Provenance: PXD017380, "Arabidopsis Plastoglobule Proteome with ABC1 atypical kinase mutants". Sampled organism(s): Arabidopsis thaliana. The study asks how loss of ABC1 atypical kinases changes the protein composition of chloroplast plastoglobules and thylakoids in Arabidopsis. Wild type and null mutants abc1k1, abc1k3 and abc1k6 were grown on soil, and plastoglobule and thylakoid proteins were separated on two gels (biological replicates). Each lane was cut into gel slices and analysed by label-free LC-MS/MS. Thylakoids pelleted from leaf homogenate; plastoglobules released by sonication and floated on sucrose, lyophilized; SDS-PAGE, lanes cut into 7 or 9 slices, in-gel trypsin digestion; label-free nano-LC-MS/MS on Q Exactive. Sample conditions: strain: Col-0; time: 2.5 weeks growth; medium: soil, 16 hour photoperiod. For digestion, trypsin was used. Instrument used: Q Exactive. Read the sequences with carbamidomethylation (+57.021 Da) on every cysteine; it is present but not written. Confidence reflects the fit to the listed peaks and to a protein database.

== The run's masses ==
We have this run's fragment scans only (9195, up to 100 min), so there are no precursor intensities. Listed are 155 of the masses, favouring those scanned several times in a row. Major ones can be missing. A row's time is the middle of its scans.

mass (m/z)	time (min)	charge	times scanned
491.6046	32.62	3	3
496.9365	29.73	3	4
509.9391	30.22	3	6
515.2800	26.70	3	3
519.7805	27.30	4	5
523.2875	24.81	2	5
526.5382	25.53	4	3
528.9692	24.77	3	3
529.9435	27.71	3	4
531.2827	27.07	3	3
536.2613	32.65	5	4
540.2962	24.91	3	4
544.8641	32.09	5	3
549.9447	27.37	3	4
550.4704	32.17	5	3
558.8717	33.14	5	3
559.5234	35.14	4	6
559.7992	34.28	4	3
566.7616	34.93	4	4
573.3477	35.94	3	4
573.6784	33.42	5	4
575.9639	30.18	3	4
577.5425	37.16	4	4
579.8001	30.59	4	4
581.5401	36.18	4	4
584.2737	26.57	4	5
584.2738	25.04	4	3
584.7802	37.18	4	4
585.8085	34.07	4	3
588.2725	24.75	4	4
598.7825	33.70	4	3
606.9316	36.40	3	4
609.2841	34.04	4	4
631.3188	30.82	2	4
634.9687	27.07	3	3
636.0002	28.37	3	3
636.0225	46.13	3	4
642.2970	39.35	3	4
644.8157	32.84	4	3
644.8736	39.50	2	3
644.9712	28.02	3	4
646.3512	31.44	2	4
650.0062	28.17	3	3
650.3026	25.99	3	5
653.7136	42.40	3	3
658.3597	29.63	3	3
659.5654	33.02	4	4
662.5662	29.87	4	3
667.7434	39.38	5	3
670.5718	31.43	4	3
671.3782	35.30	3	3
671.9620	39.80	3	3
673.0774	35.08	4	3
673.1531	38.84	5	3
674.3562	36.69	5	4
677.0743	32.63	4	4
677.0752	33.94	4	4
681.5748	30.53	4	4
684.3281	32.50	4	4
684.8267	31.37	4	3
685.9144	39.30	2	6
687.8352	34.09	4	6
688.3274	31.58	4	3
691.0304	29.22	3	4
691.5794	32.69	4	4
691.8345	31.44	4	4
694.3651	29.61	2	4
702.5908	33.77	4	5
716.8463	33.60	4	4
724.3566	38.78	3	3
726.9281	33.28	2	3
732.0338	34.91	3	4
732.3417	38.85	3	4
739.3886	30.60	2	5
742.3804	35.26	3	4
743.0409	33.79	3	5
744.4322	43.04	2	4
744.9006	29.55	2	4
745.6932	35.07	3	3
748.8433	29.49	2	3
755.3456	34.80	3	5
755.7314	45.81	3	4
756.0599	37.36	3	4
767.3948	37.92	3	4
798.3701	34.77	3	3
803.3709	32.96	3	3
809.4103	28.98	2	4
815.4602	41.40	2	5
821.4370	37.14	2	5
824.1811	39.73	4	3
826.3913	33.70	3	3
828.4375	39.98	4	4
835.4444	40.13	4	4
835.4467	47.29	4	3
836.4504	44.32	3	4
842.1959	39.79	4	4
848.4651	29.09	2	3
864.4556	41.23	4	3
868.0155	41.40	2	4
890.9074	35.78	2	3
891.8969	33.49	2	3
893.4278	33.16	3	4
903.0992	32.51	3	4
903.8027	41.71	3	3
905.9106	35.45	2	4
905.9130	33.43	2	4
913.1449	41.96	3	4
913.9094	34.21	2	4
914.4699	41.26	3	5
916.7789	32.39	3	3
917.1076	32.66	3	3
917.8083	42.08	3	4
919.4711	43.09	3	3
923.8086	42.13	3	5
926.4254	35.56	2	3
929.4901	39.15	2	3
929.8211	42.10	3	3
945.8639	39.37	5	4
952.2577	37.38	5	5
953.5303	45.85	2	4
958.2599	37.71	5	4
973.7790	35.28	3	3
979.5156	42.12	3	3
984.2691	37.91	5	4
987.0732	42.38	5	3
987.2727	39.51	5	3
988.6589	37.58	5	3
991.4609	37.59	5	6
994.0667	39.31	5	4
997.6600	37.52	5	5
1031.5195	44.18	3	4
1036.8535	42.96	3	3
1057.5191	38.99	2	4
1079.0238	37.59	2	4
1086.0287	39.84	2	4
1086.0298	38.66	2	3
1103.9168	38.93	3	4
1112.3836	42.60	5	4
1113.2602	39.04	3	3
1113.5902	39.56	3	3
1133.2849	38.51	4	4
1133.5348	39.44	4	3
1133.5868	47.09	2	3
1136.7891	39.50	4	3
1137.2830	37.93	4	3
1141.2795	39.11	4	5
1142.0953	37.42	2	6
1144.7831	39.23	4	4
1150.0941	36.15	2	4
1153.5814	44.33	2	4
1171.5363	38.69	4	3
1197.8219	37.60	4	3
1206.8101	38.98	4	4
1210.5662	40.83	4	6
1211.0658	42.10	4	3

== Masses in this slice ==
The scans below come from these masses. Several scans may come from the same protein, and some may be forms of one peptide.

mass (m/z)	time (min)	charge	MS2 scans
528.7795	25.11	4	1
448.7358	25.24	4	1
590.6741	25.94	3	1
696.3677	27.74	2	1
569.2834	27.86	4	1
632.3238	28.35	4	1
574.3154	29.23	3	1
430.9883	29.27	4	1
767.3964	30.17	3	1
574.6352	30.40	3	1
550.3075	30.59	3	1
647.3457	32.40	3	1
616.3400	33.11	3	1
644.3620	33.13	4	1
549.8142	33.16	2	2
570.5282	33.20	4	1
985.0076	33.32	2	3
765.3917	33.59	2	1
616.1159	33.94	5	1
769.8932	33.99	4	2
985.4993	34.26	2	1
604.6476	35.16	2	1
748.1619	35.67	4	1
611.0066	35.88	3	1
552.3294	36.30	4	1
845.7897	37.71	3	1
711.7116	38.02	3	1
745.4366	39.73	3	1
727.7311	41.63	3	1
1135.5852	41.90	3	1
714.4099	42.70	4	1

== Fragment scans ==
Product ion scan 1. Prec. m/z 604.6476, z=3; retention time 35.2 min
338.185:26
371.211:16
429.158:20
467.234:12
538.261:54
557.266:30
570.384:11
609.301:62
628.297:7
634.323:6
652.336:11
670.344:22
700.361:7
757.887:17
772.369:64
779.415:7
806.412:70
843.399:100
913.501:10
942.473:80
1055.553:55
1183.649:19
Peaks accounted for: 338.185 y2, 467.234 y3, 538.261 y4, 609.301 y5, 772.369 y6, 843.399 y7, 942.473 y8, 1055.553 y9, 1183.649 y10, 700.361 y12++, 757.887 y13++, 806.412 y14++, 670.344 internal PDSEKI
Top candidate: SLPDSEKIVAYAAEYR [0.99]
From: Glutathione S-transferase U20 (GSTU20, Q8L7C9)

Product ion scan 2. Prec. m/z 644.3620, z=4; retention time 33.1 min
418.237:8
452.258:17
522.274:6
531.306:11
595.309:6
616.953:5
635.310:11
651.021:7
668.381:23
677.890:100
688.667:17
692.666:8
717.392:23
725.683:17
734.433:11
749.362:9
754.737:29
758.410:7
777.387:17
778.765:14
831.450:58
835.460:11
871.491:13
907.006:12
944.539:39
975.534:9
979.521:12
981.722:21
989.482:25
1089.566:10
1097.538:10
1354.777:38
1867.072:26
Peaks accounted for: 418.237 y4, 668.381 y6, 831.450 y7, 944.539 y8, 1354.777 y12, 677.890 y12++, 452.258 y12+++, 734.433 y13++, 754.737 y21+++, 1089.566 b12-H2O
Top candidate: AGLALAEHASSVLPANKIYHLGVSR [0.90]
From: Uracil phosphoribosyltransferase, chloroplastic (UPP, Q9M336)

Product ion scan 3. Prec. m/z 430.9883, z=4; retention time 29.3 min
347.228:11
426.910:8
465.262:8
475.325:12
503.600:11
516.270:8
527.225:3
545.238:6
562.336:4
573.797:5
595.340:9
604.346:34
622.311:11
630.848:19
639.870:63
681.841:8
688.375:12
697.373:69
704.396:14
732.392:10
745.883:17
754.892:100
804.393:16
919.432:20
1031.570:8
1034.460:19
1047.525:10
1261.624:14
Peaks accounted for: 347.228 y3, 475.325 y4, 704.396 y6, 604.346 y10++, 639.870 y11++, 426.910 y11+++, 697.373 y12++, 465.262 y12+++, 754.892 y13++, 503.600 y13+++, 595.340 y10-H2O++, 630.848 y11-H2O++, 688.375 y12-H2O++, 745.883 y13-H2O++
Top candidate: LVDDASRFLNDKVTK [0.99]
From: Heat shock 70 kDa protein 6, chloroplastic (HSP70-6, Q9STW6) (or a close relative)

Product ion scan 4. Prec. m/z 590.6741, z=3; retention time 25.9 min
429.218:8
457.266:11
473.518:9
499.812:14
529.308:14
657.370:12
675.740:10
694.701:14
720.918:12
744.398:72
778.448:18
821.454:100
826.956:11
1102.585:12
Peaks accounted for: 529.308 y5, 657.370 y7, 744.398 y8, 720.918 y14++, 821.454 y16++, 457.266 b8++
Top candidate: KSNIRVNTISAGPLGSR [0.90]
From: Enoyl-[acyl-carrier-protein] reductase [NADH], chloroplastic (MOD1, Q9SLA8)

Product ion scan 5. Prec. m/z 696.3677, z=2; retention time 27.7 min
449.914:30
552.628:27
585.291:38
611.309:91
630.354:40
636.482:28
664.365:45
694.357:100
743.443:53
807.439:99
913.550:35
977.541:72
Peaks accounted for: 694.357 y7, 807.439 y8, 977.541 y10, 611.309 y12++, 585.291 b6, 630.354 y7-CH4SO, 743.443 y8-CH4SO, 913.550 y10-CH4SO, 664.365 p-CH4SO++
Top candidate: GLDEGILSM(ox)KAGGK [0.90]
From: Peptidyl-prolyl cis-trans isomerase FKBP16-3, chloroplastic (FKBP16-3, O22870)

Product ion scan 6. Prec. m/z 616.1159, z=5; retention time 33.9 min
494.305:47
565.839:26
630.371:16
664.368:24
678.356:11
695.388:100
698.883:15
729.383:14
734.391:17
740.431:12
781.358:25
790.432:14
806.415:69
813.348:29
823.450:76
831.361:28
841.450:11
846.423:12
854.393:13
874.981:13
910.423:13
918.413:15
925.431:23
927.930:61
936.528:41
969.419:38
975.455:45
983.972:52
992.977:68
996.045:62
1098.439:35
Peaks accounted for: 494.305 y4, 695.388 y6, 823.450 y7, 936.528 y8, 630.371 y11++, 678.356 y6-NH3, 806.415 y7-NH3
Top candidate: GVEFEYREEDFSNKSPLLLQSNPIHK [0.60]
From: Glutathione S-transferase U20 (GSTU20, Q8L7C9), if the peptide is right

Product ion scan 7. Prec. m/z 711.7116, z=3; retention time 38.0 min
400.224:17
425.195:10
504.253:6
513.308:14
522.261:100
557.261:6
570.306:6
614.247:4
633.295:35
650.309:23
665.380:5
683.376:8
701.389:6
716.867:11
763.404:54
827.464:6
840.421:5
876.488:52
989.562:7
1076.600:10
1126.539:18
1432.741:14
Peaks accounted for: 425.195 y3, 522.261 y4, 650.309 y5, 763.404 y6, 876.488 y7, 989.562 y8, 1076.600 y9, 1432.741 y13, 716.867 y13++, 400.224 b4, 513.308 b5, 701.389 b7, 504.253 y4-H2O, 633.295 y5-NH3, 683.376 b7-H2O, 1126.539 b12-H2O, 557.261 internal PDGSSL
Top candidate: SIAQISTPDGSSLLLQPYDK [0.99]
From: Ribosome-recycling factor, chloroplastic (RRF, Q9M1X0)

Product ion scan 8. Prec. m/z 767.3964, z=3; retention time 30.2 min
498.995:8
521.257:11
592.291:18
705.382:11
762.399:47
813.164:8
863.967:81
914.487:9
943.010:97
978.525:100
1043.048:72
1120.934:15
Peaks accounted for: 521.257 y4, 592.291 y5, 705.382 y6, 762.399 y7, 863.967 y16++, 914.487 y17++, 943.010 y18++, 978.525 y19++, 1043.048 y20++
Top candidate: TNEAGTPLRAPTTEVGLATACR(me) [0.40]
From: Tocopherol cyclase, chloroplastic (VTE1, Q94FY7), if the peptide is right

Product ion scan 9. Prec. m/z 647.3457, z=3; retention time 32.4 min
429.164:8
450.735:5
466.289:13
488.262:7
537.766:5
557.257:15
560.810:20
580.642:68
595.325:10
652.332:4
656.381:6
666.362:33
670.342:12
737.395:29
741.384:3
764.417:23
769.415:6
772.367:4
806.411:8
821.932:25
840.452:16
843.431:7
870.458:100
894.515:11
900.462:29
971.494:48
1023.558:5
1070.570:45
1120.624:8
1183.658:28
Against scan 1, this peptide measures about 128.09 Da heavier. Moved by the same mass: that scan's y3 to 595.325 (y4 here), y4 to 666.362 (y5 here), y5 to 737.395 (y6 here), y6 to 900.462 (y7 here), y7 to 971.494 (y8 here).
Peaks accounted for: 595.325 y4, 666.362 y5, 737.395 y6, 900.462 y7, 450.735 y7++, 971.494 y8, 1070.570 y9, 1183.658 y10, 656.381 y11++, 764.417 y13++, 821.932 y14++, 580.642 y15+++, 870.458 b8, 429.164 internal PDSE, 557.257 internal PDSEK, 670.342 internal PDSEKI
Top candidate: SLPDSEKIVAYAAEYRK [0.99]
From: Glutathione S-transferase U20 (GSTU20, Q8L7C9)

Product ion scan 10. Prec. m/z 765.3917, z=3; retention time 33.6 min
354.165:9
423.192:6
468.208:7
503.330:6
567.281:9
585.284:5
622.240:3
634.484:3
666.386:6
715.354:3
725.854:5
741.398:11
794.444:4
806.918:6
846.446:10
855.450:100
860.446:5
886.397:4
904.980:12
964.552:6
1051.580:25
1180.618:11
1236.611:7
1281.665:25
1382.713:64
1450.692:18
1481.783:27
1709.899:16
Peaks accounted for: 666.386 y5, 794.444 y6, 964.552 y8, 1051.580 y9, 1180.618 y10, 1281.665 y11, 1382.713 y12, 1481.783 y13, 741.398 y13++, 806.918 y14++, 1709.899 y15, 855.450 y15++, 904.980 y16++, 585.284 b5, 846.446 y15-H2O++, 354.165 b3-H2O, 468.208 b4-H2O, 567.281 b5-H2O
Top candidate: ELENVPMVTTESGLQYKDIK [0.99]
From: Peptidyl-prolyl cis-trans isomerase FKBP16-3, chloroplastic (FKBP16-3, O22870)

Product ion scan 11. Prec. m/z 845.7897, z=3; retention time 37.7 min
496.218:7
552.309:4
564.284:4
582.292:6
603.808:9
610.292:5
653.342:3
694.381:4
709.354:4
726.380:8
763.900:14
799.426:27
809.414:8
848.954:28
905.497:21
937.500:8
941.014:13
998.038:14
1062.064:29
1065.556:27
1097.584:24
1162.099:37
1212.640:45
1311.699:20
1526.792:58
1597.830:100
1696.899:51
Peaks accounted for: 694.381 y6, 809.414 y7, 937.500 y8, 1065.556 y10, 1212.640 y11, 1311.699 y12, 1526.792 y15, 763.900 y15++, 1597.830 y16, 799.426 y16++, 1696.899 y17, 848.954 y17++, 905.497 y18++, 941.014 y19++, 998.038 y20++, 1062.064 y22++, 1097.584 y23++, 1162.099 y24++, 726.380 b8, 709.354 b8-NH3
Top candidate: VIEAGANALVAGSAVFGAKDYAEAIK [0.99]
From: Ribulose-5-phosphate-3-epimerase, chloroplastic (RPE, Q9SAU2)

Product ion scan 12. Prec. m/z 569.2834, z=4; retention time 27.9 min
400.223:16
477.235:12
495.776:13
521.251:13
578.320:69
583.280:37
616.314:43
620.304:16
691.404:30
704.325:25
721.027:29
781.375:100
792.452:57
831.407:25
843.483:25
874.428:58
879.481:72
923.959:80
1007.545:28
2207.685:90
Peaks accounted for: 578.320 y4, 691.404 y5, 792.452 y6, 879.481 y7, 1007.545 y8, 781.375 y12++, 521.251 y12+++, 874.428 y14++, 583.280 y14+++, 923.959 y15++, 616.314 y15+++, 704.325 y11-NH3++
Top candidate: AGADIVSVHCEQQSTIH(ox)LHR [0.20]; else AGADIVSVHCEQQSTIHLH(ox)R [0.20]
These differ only in where the modification sits.
From: Ribulose-5-phosphate-3-epimerase, chloroplastic (RPE, Q9SAU2), if the peptide is right

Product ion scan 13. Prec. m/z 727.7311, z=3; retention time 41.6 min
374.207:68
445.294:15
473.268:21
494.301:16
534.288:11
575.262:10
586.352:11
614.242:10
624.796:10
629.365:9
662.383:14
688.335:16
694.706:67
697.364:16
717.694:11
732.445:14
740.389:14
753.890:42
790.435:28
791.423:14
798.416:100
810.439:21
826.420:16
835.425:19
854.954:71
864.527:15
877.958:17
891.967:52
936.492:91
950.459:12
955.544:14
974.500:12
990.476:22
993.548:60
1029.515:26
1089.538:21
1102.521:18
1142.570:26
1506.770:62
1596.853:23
Peaks accounted for: 494.301 y4, 864.527 y7, 993.548 y8, 798.416 y14++, 854.954 y15++, 936.492 y16++, 694.706 y18+++, 473.268 b4, 586.352 b5, 1089.538 b10, 835.425 b15-H2O++, 374.207 internal PLY
Top candidate: VPLYIGSTEEVEKLEKYLA [0.90]
From: Fructose-1,6-bisphosphatase 1, chloroplastic (CFBP1, P25851)

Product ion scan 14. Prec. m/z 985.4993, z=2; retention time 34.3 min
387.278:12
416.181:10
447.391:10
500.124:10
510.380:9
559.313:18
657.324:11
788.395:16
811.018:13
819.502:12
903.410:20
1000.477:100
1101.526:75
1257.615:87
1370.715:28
Peaks accounted for: 387.278 y3, 559.313 y5, 788.395 y7, 903.410 y8, 1000.477 y9, 1101.526 y10, 1257.615 y12, 1370.715 y13, 657.324 y6-NH3, 416.181 internal VNSD
Top candidate: AIVNSDLGVTPN(deam)NDGDVIR [0.85]
From: Ribosome-recycling factor, chloroplastic (RRF, Q9M1X0)

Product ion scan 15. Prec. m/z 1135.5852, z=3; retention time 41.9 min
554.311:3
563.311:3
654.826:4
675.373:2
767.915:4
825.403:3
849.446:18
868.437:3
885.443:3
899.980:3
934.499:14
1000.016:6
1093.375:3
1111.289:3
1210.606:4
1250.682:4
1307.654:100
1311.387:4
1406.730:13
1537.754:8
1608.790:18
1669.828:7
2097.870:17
Peaks accounted for: 563.311 y5, 825.403 y7, 1210.606 y11, 1307.654 y12, 1406.730 y13, 1537.754 y14, 1608.790 y15, 554.311 b6, 675.373 b14++, 767.915 b16++, 849.446 b17++, 934.499 b19++, 1000.016 b20++
Top candidate: VGRGPSPPVGFQVAANYVAMVPSGQIFDSSLEK [0.90]
From: Peptidyl-prolyl cis-trans isomerase FKBP16-3, chloroplastic (FKBP16-3, O22870)

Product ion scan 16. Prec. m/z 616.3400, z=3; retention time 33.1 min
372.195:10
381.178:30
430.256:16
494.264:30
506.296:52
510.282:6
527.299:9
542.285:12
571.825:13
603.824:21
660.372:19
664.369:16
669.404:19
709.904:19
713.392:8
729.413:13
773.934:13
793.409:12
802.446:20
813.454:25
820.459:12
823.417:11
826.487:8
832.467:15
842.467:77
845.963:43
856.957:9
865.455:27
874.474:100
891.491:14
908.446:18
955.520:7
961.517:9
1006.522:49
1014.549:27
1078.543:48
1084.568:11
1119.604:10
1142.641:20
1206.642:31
Peaks accounted for: 381.178 y3, 494.264 y4, 664.369 y6, 793.409 y7, 908.446 y8, 1078.543 y10, 1206.642 y11, 603.824 y11++, 660.372 y12++, 709.904 y13++, 773.934 y14++, 802.446 y15++, 845.963 y16++, 874.474 y17++, 826.487 b9, 1014.549 y10-CH4SO, 1142.641 y11-CH4SO, 571.825 y11-CH4SO++, 842.467 y17-CH4SO++, 865.455 y17-H2O++
Top candidate: VGSGQVIKGLDEGILSM(ox)K [0.99]
From: Peptidyl-prolyl cis-trans isomerase FKBP16-3, chloroplastic (FKBP16-3, O22870)

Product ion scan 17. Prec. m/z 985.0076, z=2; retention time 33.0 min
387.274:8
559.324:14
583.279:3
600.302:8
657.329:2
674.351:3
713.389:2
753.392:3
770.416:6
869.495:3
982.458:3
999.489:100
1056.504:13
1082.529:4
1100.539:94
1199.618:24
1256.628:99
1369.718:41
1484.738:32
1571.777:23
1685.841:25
Against scan 14, the neutral mass is about 0.98 Da lighter. Recurring here: scan 14's y3 and y5. Moved by the same mass: that scan's y9 to 999.489, y10 to 1100.539, y12 to 1256.628, y13 to 1369.718.
Peaks accounted for: 387.274 y3, 559.324 y5, 674.351 y6, 999.489 y9, 1100.539 y10, 1199.618 y11, 1256.628 y12, 1369.718 y13, 1484.738 y14, 1571.777 y15, 1685.841 y16, 600.302 b6, 713.389 b7, 770.416 b8, 657.329 y6-NH3, 982.458 y9-NH3, 1082.529 y10-H2O, 583.279 b6-NH3, 753.392 b8-NH3
Top candidate: AIVNSDLGVTPNNDGDVIR [0.99]
From: Ribosome-recycling factor, chloroplastic (RRF, Q9M1X0)

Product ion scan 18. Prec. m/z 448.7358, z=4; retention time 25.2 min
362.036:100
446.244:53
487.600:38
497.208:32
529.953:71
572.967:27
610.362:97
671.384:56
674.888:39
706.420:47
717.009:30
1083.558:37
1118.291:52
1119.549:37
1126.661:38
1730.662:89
Peaks accounted for: 706.420 y6, 610.362 y11++, 674.888 y12++
Top candidate: GEEQEAGKKEFIEAVK [0.60]
From: Glutathione S-transferase U20 (GSTU20, Q8L7C9), if the peptide is right

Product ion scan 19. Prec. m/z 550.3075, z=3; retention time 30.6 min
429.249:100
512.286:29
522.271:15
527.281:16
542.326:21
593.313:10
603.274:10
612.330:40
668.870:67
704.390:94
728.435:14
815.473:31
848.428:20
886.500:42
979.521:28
Peaks accounted for: 429.249 y4, 542.326 y5, 728.435 y7, 815.473 y8, 886.500 y9, 512.286 y10++, 612.330 y12++, 668.870 y13++, 704.390 y14++
Top candidate: AGLALAEHASSVLPANK [0.99]
From: Uracil phosphoribosyltransferase, chloroplastic (UPP, Q9M336)

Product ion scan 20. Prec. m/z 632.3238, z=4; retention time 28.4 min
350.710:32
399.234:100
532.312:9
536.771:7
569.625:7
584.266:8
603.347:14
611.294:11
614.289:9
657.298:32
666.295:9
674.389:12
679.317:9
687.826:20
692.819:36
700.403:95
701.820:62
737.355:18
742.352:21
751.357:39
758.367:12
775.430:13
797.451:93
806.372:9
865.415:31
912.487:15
Peaks accounted for: nothing assigned
Top candidate: not identified

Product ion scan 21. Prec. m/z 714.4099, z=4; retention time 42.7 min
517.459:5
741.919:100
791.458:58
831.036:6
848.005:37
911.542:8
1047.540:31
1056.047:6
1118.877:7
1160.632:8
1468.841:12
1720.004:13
Peaks accounted for: 911.542 y8, 741.919 y14++, 791.458 y15++, 848.005 y16++, 1047.540 b9, 1160.632 b10, 1468.841 b14-H2O
Top candidate: LSFKDIDEVILVGGSTRIPAVQELVR [0.60]
From: Heat shock 70 kDa protein 6, chloroplastic (HSP70-6, Q9STW6), if the peptide is right

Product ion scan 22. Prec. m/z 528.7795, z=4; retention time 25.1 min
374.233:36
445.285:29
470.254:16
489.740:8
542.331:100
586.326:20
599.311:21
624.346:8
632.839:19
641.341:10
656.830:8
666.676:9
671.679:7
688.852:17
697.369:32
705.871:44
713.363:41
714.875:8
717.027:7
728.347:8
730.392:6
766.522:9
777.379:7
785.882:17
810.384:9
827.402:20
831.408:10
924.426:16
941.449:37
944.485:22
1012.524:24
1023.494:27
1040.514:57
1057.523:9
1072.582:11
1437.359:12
Peaks accounted for: 374.233 y3, 445.285 y4, 542.331 y5, 831.408 y7, 944.485 y8, 1072.582 y9, 586.326 y10++, 671.679 y17+++, 599.311 b5, 713.363 b6, 827.402 b7, 941.449 b8, 1040.514 b9, 641.341 b11++, 705.871 b12++, 785.882 b13++, 810.384 b7-NH3, 924.426 b8-NH3, 1023.494 b9-NH3, 632.839 b11-NH3++, 697.369 b12-NH3++, 777.379 b13-NH3++, 1012.524 a9
Top candidate: VVRDENNNVKLECPAINK [0.99]
From: Heat shock 70 kDa protein 6, chloroplastic (HSP70-6, Q9STW6)

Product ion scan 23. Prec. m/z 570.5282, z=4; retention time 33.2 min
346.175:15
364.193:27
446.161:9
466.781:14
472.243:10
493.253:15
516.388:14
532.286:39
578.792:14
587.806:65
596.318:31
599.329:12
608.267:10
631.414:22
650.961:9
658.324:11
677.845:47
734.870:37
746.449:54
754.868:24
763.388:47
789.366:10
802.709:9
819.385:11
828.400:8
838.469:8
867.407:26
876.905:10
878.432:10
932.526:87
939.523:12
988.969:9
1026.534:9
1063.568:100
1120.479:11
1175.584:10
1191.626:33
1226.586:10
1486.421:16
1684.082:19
Peaks accounted for: 516.388 y4, 631.414 y5, 746.449 y6, 932.526 y7, 1063.568 y8, 532.286 y8++, 1191.626 y9, 596.318 y9++, 677.845 y10++, 734.870 y11++, 763.388 y12++, 364.193 b3, 587.806 y9-NH3++, 754.868 y12-NH3++, 819.385 y13-NH3++, 346.175 b3-H2O, 493.253 b4-H2O, 608.267 b5-NH3, 472.243 internal DDKL
Top candidate: IYSFNEGNYQMWDDKLKK [0.99]
From: Fructose-1,6-bisphosphatase 1, chloroplastic (CFBP1, P25851)

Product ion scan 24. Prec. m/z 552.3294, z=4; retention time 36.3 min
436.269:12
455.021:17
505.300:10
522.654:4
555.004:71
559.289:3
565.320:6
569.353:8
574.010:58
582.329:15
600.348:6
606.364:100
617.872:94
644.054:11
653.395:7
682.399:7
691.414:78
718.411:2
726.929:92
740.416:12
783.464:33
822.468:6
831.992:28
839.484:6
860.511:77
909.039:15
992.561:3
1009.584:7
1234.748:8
Peaks accounted for: 653.395 y6, 740.416 y7, 839.484 y8, 1009.584 y10, 505.300 y10++, 569.353 y11++, 1234.748 y12, 617.872 y12++, 691.414 y13++, 726.929 y14++, 783.464 y15++, 522.654 y15+++, 831.992 y16++, 555.004 y16+++, 860.511 y17++, 574.010 y17+++, 909.039 y18++, 606.364 y18+++, 455.021 y18++++, 644.054 y19+++, 565.320 y5-NH3, 822.468 y8-NH3, 992.561 y10-NH3, 682.399 y13-H2O++, 718.411 y14-NH3++
Top candidate: LYIPGPLAFPKGLVSAPGRPR [0.99]
From: Peptidyl-prolyl cis-trans isomerase FKBP16-3, chloroplastic (FKBP16-3, O22870)

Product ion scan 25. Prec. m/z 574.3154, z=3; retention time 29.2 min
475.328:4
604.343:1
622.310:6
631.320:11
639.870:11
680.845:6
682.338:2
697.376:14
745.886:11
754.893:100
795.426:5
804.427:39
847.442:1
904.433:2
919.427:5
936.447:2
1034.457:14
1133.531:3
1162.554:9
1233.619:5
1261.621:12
The same neutral mass as scan 3, in a different charge state and at about the same time. The peaks in common include that scan's y4, y10++, y11++, y12++ and y13++.
Peaks accounted for: 475.328 y4, 604.343 y10++, 639.870 y11++, 697.376 y12++, 754.893 y13++, 804.427 y14++, 745.886 y13-H2O++, 795.426 y14-H2O++
Top candidate: LVDDASRFLNDKVTK [0.90]
From: Heat shock 70 kDa protein 6, chloroplastic (HSP70-6, Q9STW6) (or a close relative)

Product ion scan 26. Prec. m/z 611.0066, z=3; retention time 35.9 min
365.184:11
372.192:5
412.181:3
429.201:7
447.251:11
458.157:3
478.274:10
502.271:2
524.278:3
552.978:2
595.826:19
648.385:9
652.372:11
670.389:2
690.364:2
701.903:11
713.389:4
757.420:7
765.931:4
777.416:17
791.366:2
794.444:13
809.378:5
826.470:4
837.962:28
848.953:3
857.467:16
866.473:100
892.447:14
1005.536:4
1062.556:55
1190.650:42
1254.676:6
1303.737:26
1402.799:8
Relative to scan 16, the neutral mass is about 16.00 Da lighter. The peaks in common include that scan's b9. Shifted by that mass: that scan's y3 to 365.184, y4 to 478.274, y6 to 648.385, y7 to 777.416, y8 to 892.447.
Peaks accounted for: 365.184 y3, 478.274 y4, 648.385 y6, 777.416 y7, 892.447 y8, 1005.536 y9, 1062.556 y10, 1190.650 y11, 595.826 y11++, 1303.737 y12, 652.372 y12++, 1402.799 y13, 701.903 y13++, 765.931 y14++, 794.444 y15++, 837.962 y16++, 866.473 y17++, 429.201 b5, 826.470 b9, 757.420 y14-NH3++, 857.467 y17-H2O++, 412.181 b5-NH3, 372.192 internal SGQV
Top candidate: VGSGQVIKGLDEGILSMK [0.99]
From: Peptidyl-prolyl cis-trans isomerase FKBP16-3, chloroplastic (FKBP16-3, O22870)

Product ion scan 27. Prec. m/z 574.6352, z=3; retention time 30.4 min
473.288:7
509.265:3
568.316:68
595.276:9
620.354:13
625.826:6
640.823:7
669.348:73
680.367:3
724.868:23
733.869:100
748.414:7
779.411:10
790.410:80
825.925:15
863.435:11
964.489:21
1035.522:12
Peaks accounted for: 595.276 y5, 779.411 y7, 568.316 y10++, 625.826 y11++, 669.348 y12++, 733.869 y13++, 790.410 y14++, 825.925 y15++, 724.868 y13-H2O++
Top candidate: AALESDTRVLAYEAGR [0.99]
From: Enoyl-[acyl-carrier-protein] reductase [NADH], chloroplastic (MOD1, Q9SLA8)
Likely also present: LATDQFGLQR (2+, m/z 574.81): 473.288 y4, 620.354 y5, 748.414 y6, 863.435 y7, 964.489 y8, 1035.522 y9

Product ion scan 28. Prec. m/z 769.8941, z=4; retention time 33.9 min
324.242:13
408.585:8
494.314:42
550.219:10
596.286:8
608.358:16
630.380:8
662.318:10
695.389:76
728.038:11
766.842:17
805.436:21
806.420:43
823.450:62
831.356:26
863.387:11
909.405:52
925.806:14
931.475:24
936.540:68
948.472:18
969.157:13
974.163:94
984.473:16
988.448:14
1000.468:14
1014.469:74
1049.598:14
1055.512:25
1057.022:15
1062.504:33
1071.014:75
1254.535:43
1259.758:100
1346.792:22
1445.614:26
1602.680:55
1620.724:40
Peaks accounted for: 494.314 y4, 608.358 y5, 695.389 y6, 823.450 y7, 936.540 y8, 1259.758 y11, 630.380 y11++, 1346.792 y12, 974.163 y24+++, 1254.535 b10, 1602.680 b13, 909.405 b15++, 1014.469 b17++, 1071.014 b18++, 805.436 y7-H2O, 806.420 y7-NH3, 1062.504 b18-NH3++, 596.286 internal FEYR
Top candidate: GVEFEYREEDFSNKSPLLLQSNPIHK [0.90]
From: Glutathione S-transferase U20 (GSTU20, Q8L7C9)

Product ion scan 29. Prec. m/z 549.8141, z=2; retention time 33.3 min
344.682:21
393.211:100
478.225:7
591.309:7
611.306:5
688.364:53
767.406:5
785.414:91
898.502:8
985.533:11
Peaks accounted for: 478.225 y4, 591.309 y5, 688.364 y6, 344.682 y6++, 785.414 y7, 393.211 y7++, 898.502 y8, 985.533 y9, 767.406 y7-H2O, 611.306 internal PPLTSD
Top candidate: LSLPPLTSDR [0.99]
From: Ribosome-recycling factor, chloroplastic (RRF, Q9M1X0)

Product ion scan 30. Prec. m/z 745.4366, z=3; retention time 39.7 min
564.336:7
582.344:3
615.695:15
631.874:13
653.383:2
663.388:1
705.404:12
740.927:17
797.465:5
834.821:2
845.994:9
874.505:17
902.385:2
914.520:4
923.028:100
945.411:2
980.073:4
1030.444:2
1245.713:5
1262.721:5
Peaks accounted for: 582.344 y5, 653.383 y6, 1262.721 y12, 631.874 y12++, 705.404 y13++, 740.927 y14++, 797.465 y15++, 845.994 y16++, 874.505 y17++, 923.028 y18++, 1245.713 y12-NH3, 914.520 y18-NH3++
Top candidate: LYIPGPLAFPKGLVS(fo)APGRPR [0.20]; else LYIPGPLAFPK(fo)GLVSAPGRPR [0.20]
These differ only in where the modification sits.
From: Peptidyl-prolyl cis-trans isomerase FKBP16-3, chloroplastic (FKBP16-3, O22870), if the peptide is right

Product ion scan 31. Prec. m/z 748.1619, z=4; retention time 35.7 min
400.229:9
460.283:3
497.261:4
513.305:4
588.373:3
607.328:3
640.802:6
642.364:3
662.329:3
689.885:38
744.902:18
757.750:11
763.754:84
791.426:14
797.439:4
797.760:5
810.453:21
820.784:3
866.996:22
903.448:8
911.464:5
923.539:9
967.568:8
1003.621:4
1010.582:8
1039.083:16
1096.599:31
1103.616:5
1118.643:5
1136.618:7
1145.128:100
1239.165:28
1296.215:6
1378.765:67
Compared with scan 7, the neutral mass is about 856.51 Da heavier. The peaks in common include that scan's b5. Moved by the same mass, divided by the ion's charge: scan 7's y4 to 1378.765 (y12 here), y13++ to 1145.128 (y21++ here).
Peaks accounted for: 460.283 y4, 588.373 y5, 1003.621 y9, 1118.643 y10, 1378.765 y12, 689.885 y12++, 810.453 y14++, 866.996 y15++, 923.539 y16++, 1010.582 y18++, 1039.083 y19++, 1096.599 y20++, 1145.128 y21++, 763.754 y21+++, 797.439 y22+++, 1239.165 y23++, 513.305 b5, 744.902 y13-H2O++, 1136.618 y21-NH3++
Top candidate: SIAQISTPDGSSLLLQPYDKSSLKAIEK [0.99]
From: Ribosome-recycling factor, chloroplastic (RRF, Q9M1X0)

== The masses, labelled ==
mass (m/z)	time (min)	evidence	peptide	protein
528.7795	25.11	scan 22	VVRDENNNVKLECPAINK	HSP70-6
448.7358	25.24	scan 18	GEEQEAGKKEFIEAVK (uncertain)	GSTU20, if the peptide is right
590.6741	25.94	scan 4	KSNIRVNTISAGPLGSR	MOD1
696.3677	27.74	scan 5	GLDEGILSM(ox)KAGGK	FKBP16-3
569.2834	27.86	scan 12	AGADIVSVHCEQQSTIH(ox)LHR (only a guess)	RPE, if the peptide is right
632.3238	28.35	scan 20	unlabelled	-
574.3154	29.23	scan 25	LVDDASRFLNDKVTK	HSP70-6 (or a close relative)
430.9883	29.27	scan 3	LVDDASRFLNDKVTK	HSP70-6 (or a close relative)
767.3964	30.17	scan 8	TNEAGTPLRAPTTEVGLATACR(me) (only a guess)	VTE1, if the peptide is right
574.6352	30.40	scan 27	AALESDTRVLAYEAGR	MOD1
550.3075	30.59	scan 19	AGLALAEHASSVLPANK	UPP
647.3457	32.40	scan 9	SLPDSEKIVAYAAEYRK	GSTU20
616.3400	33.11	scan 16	VGSGQVIKGLDEGILSM(ox)K	FKBP16-3
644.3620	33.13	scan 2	AGLALAEHASSVLPANKIYHLGVSR	UPP
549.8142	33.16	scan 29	LSLPPLTSDR	RRF
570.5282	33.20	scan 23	IYSFNEGNYQMWDDKLKK	CFBP1
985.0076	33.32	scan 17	AIVNSDLGVTPNNDGDVIR	RRF
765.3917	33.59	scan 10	ELENVPMVTTESGLQYKDIK	FKBP16-3
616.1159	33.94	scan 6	GVEFEYREEDFSNKSPLLLQSNPIHK (uncertain)	GSTU20, if the peptide is right
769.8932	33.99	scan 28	GVEFEYREEDFSNKSPLLLQSNPIHK	GSTU20
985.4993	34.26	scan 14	AIVNSDLGVTPN(deam)NDGDVIR	RRF
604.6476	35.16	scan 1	SLPDSEKIVAYAAEYR	GSTU20
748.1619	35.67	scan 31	SIAQISTPDGSSLLLQPYDKSSLKAIEK	RRF
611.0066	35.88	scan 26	VGSGQVIKGLDEGILSMK	FKBP16-3
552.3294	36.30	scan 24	LYIPGPLAFPKGLVSAPGRPR	FKBP16-3
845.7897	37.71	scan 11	VIEAGANALVAGSAVFGAKDYAEAIK	RPE
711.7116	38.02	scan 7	SIAQISTPDGSSLLLQPYDK	RRF
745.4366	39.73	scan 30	LYIPGPLAFPKGLVS(fo)APGRPR (only a guess)	FKBP16-3, if the peptide is right
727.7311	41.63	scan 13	VPLYIGSTEEVEKLEKYLA	CFBP1
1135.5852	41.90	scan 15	VGRGPSPPVGFQVAANYVAMVPSGQIFDSSLEK	FKBP16-3
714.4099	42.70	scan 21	LSFKDIDEVILVGGSTRIPAVQELVR (uncertain)	HSP70-6, if the peptide is right

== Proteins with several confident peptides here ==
- Scans 1, 9 and 28: 3 peptides of Glutathione S-transferase U20 (GSTU20, Q8L7C9). These scans cover residues 27-52 and 198-214 of its 217 residues. Scans 6 and 18 may belong here too.
- Scans 2 and 19: 2 peptides of Uracil phosphoribosyltransferase, chloroplastic (UPP, Q9M336). These scans cover residues 159-183 of its 296 residues.
- Scans 3, 22 and 25: 2 peptides of Heat shock 70 kDa protein 6, chloroplastic (HSP70-6, Q9STW6). These scans cover residues 167-184 and 199-213 of its 718 residues. 1 of the peptides could also come from a close relative. Scan 21 may belong here too.
- Scans 4 and 27: 2 peptides of Enoyl-[acyl-carrier-protein] reductase [NADH], chloroplastic (MOD1, Q9SLA8). These scans cover residues 283-315 of its 390 residues.
- Scans 5, 10, 15, 16, 24 and 26: 5 peptides of Peptidyl-prolyl cis-trans isomerase FKBP16-3, chloroplastic (FKBP16-3, O22870). These scans cover residues 95-147, 155-176 and 179-199 of its 223 residues. Scan 30 may belong here too.
- Scans 7, 14, 17, 29 and 31: 4 peptides of Ribosome-recycling factor, chloroplastic (RRF, Q9M1X0). These scans cover residues 143-199 of its 275 residues.
- Scans 13 and 23: 2 peptides of Fructose-1,6-bisphosphatase 1, chloroplastic (CFBP1, P25851). These scans cover residues 293-310 and 399-417 of its 417 residues.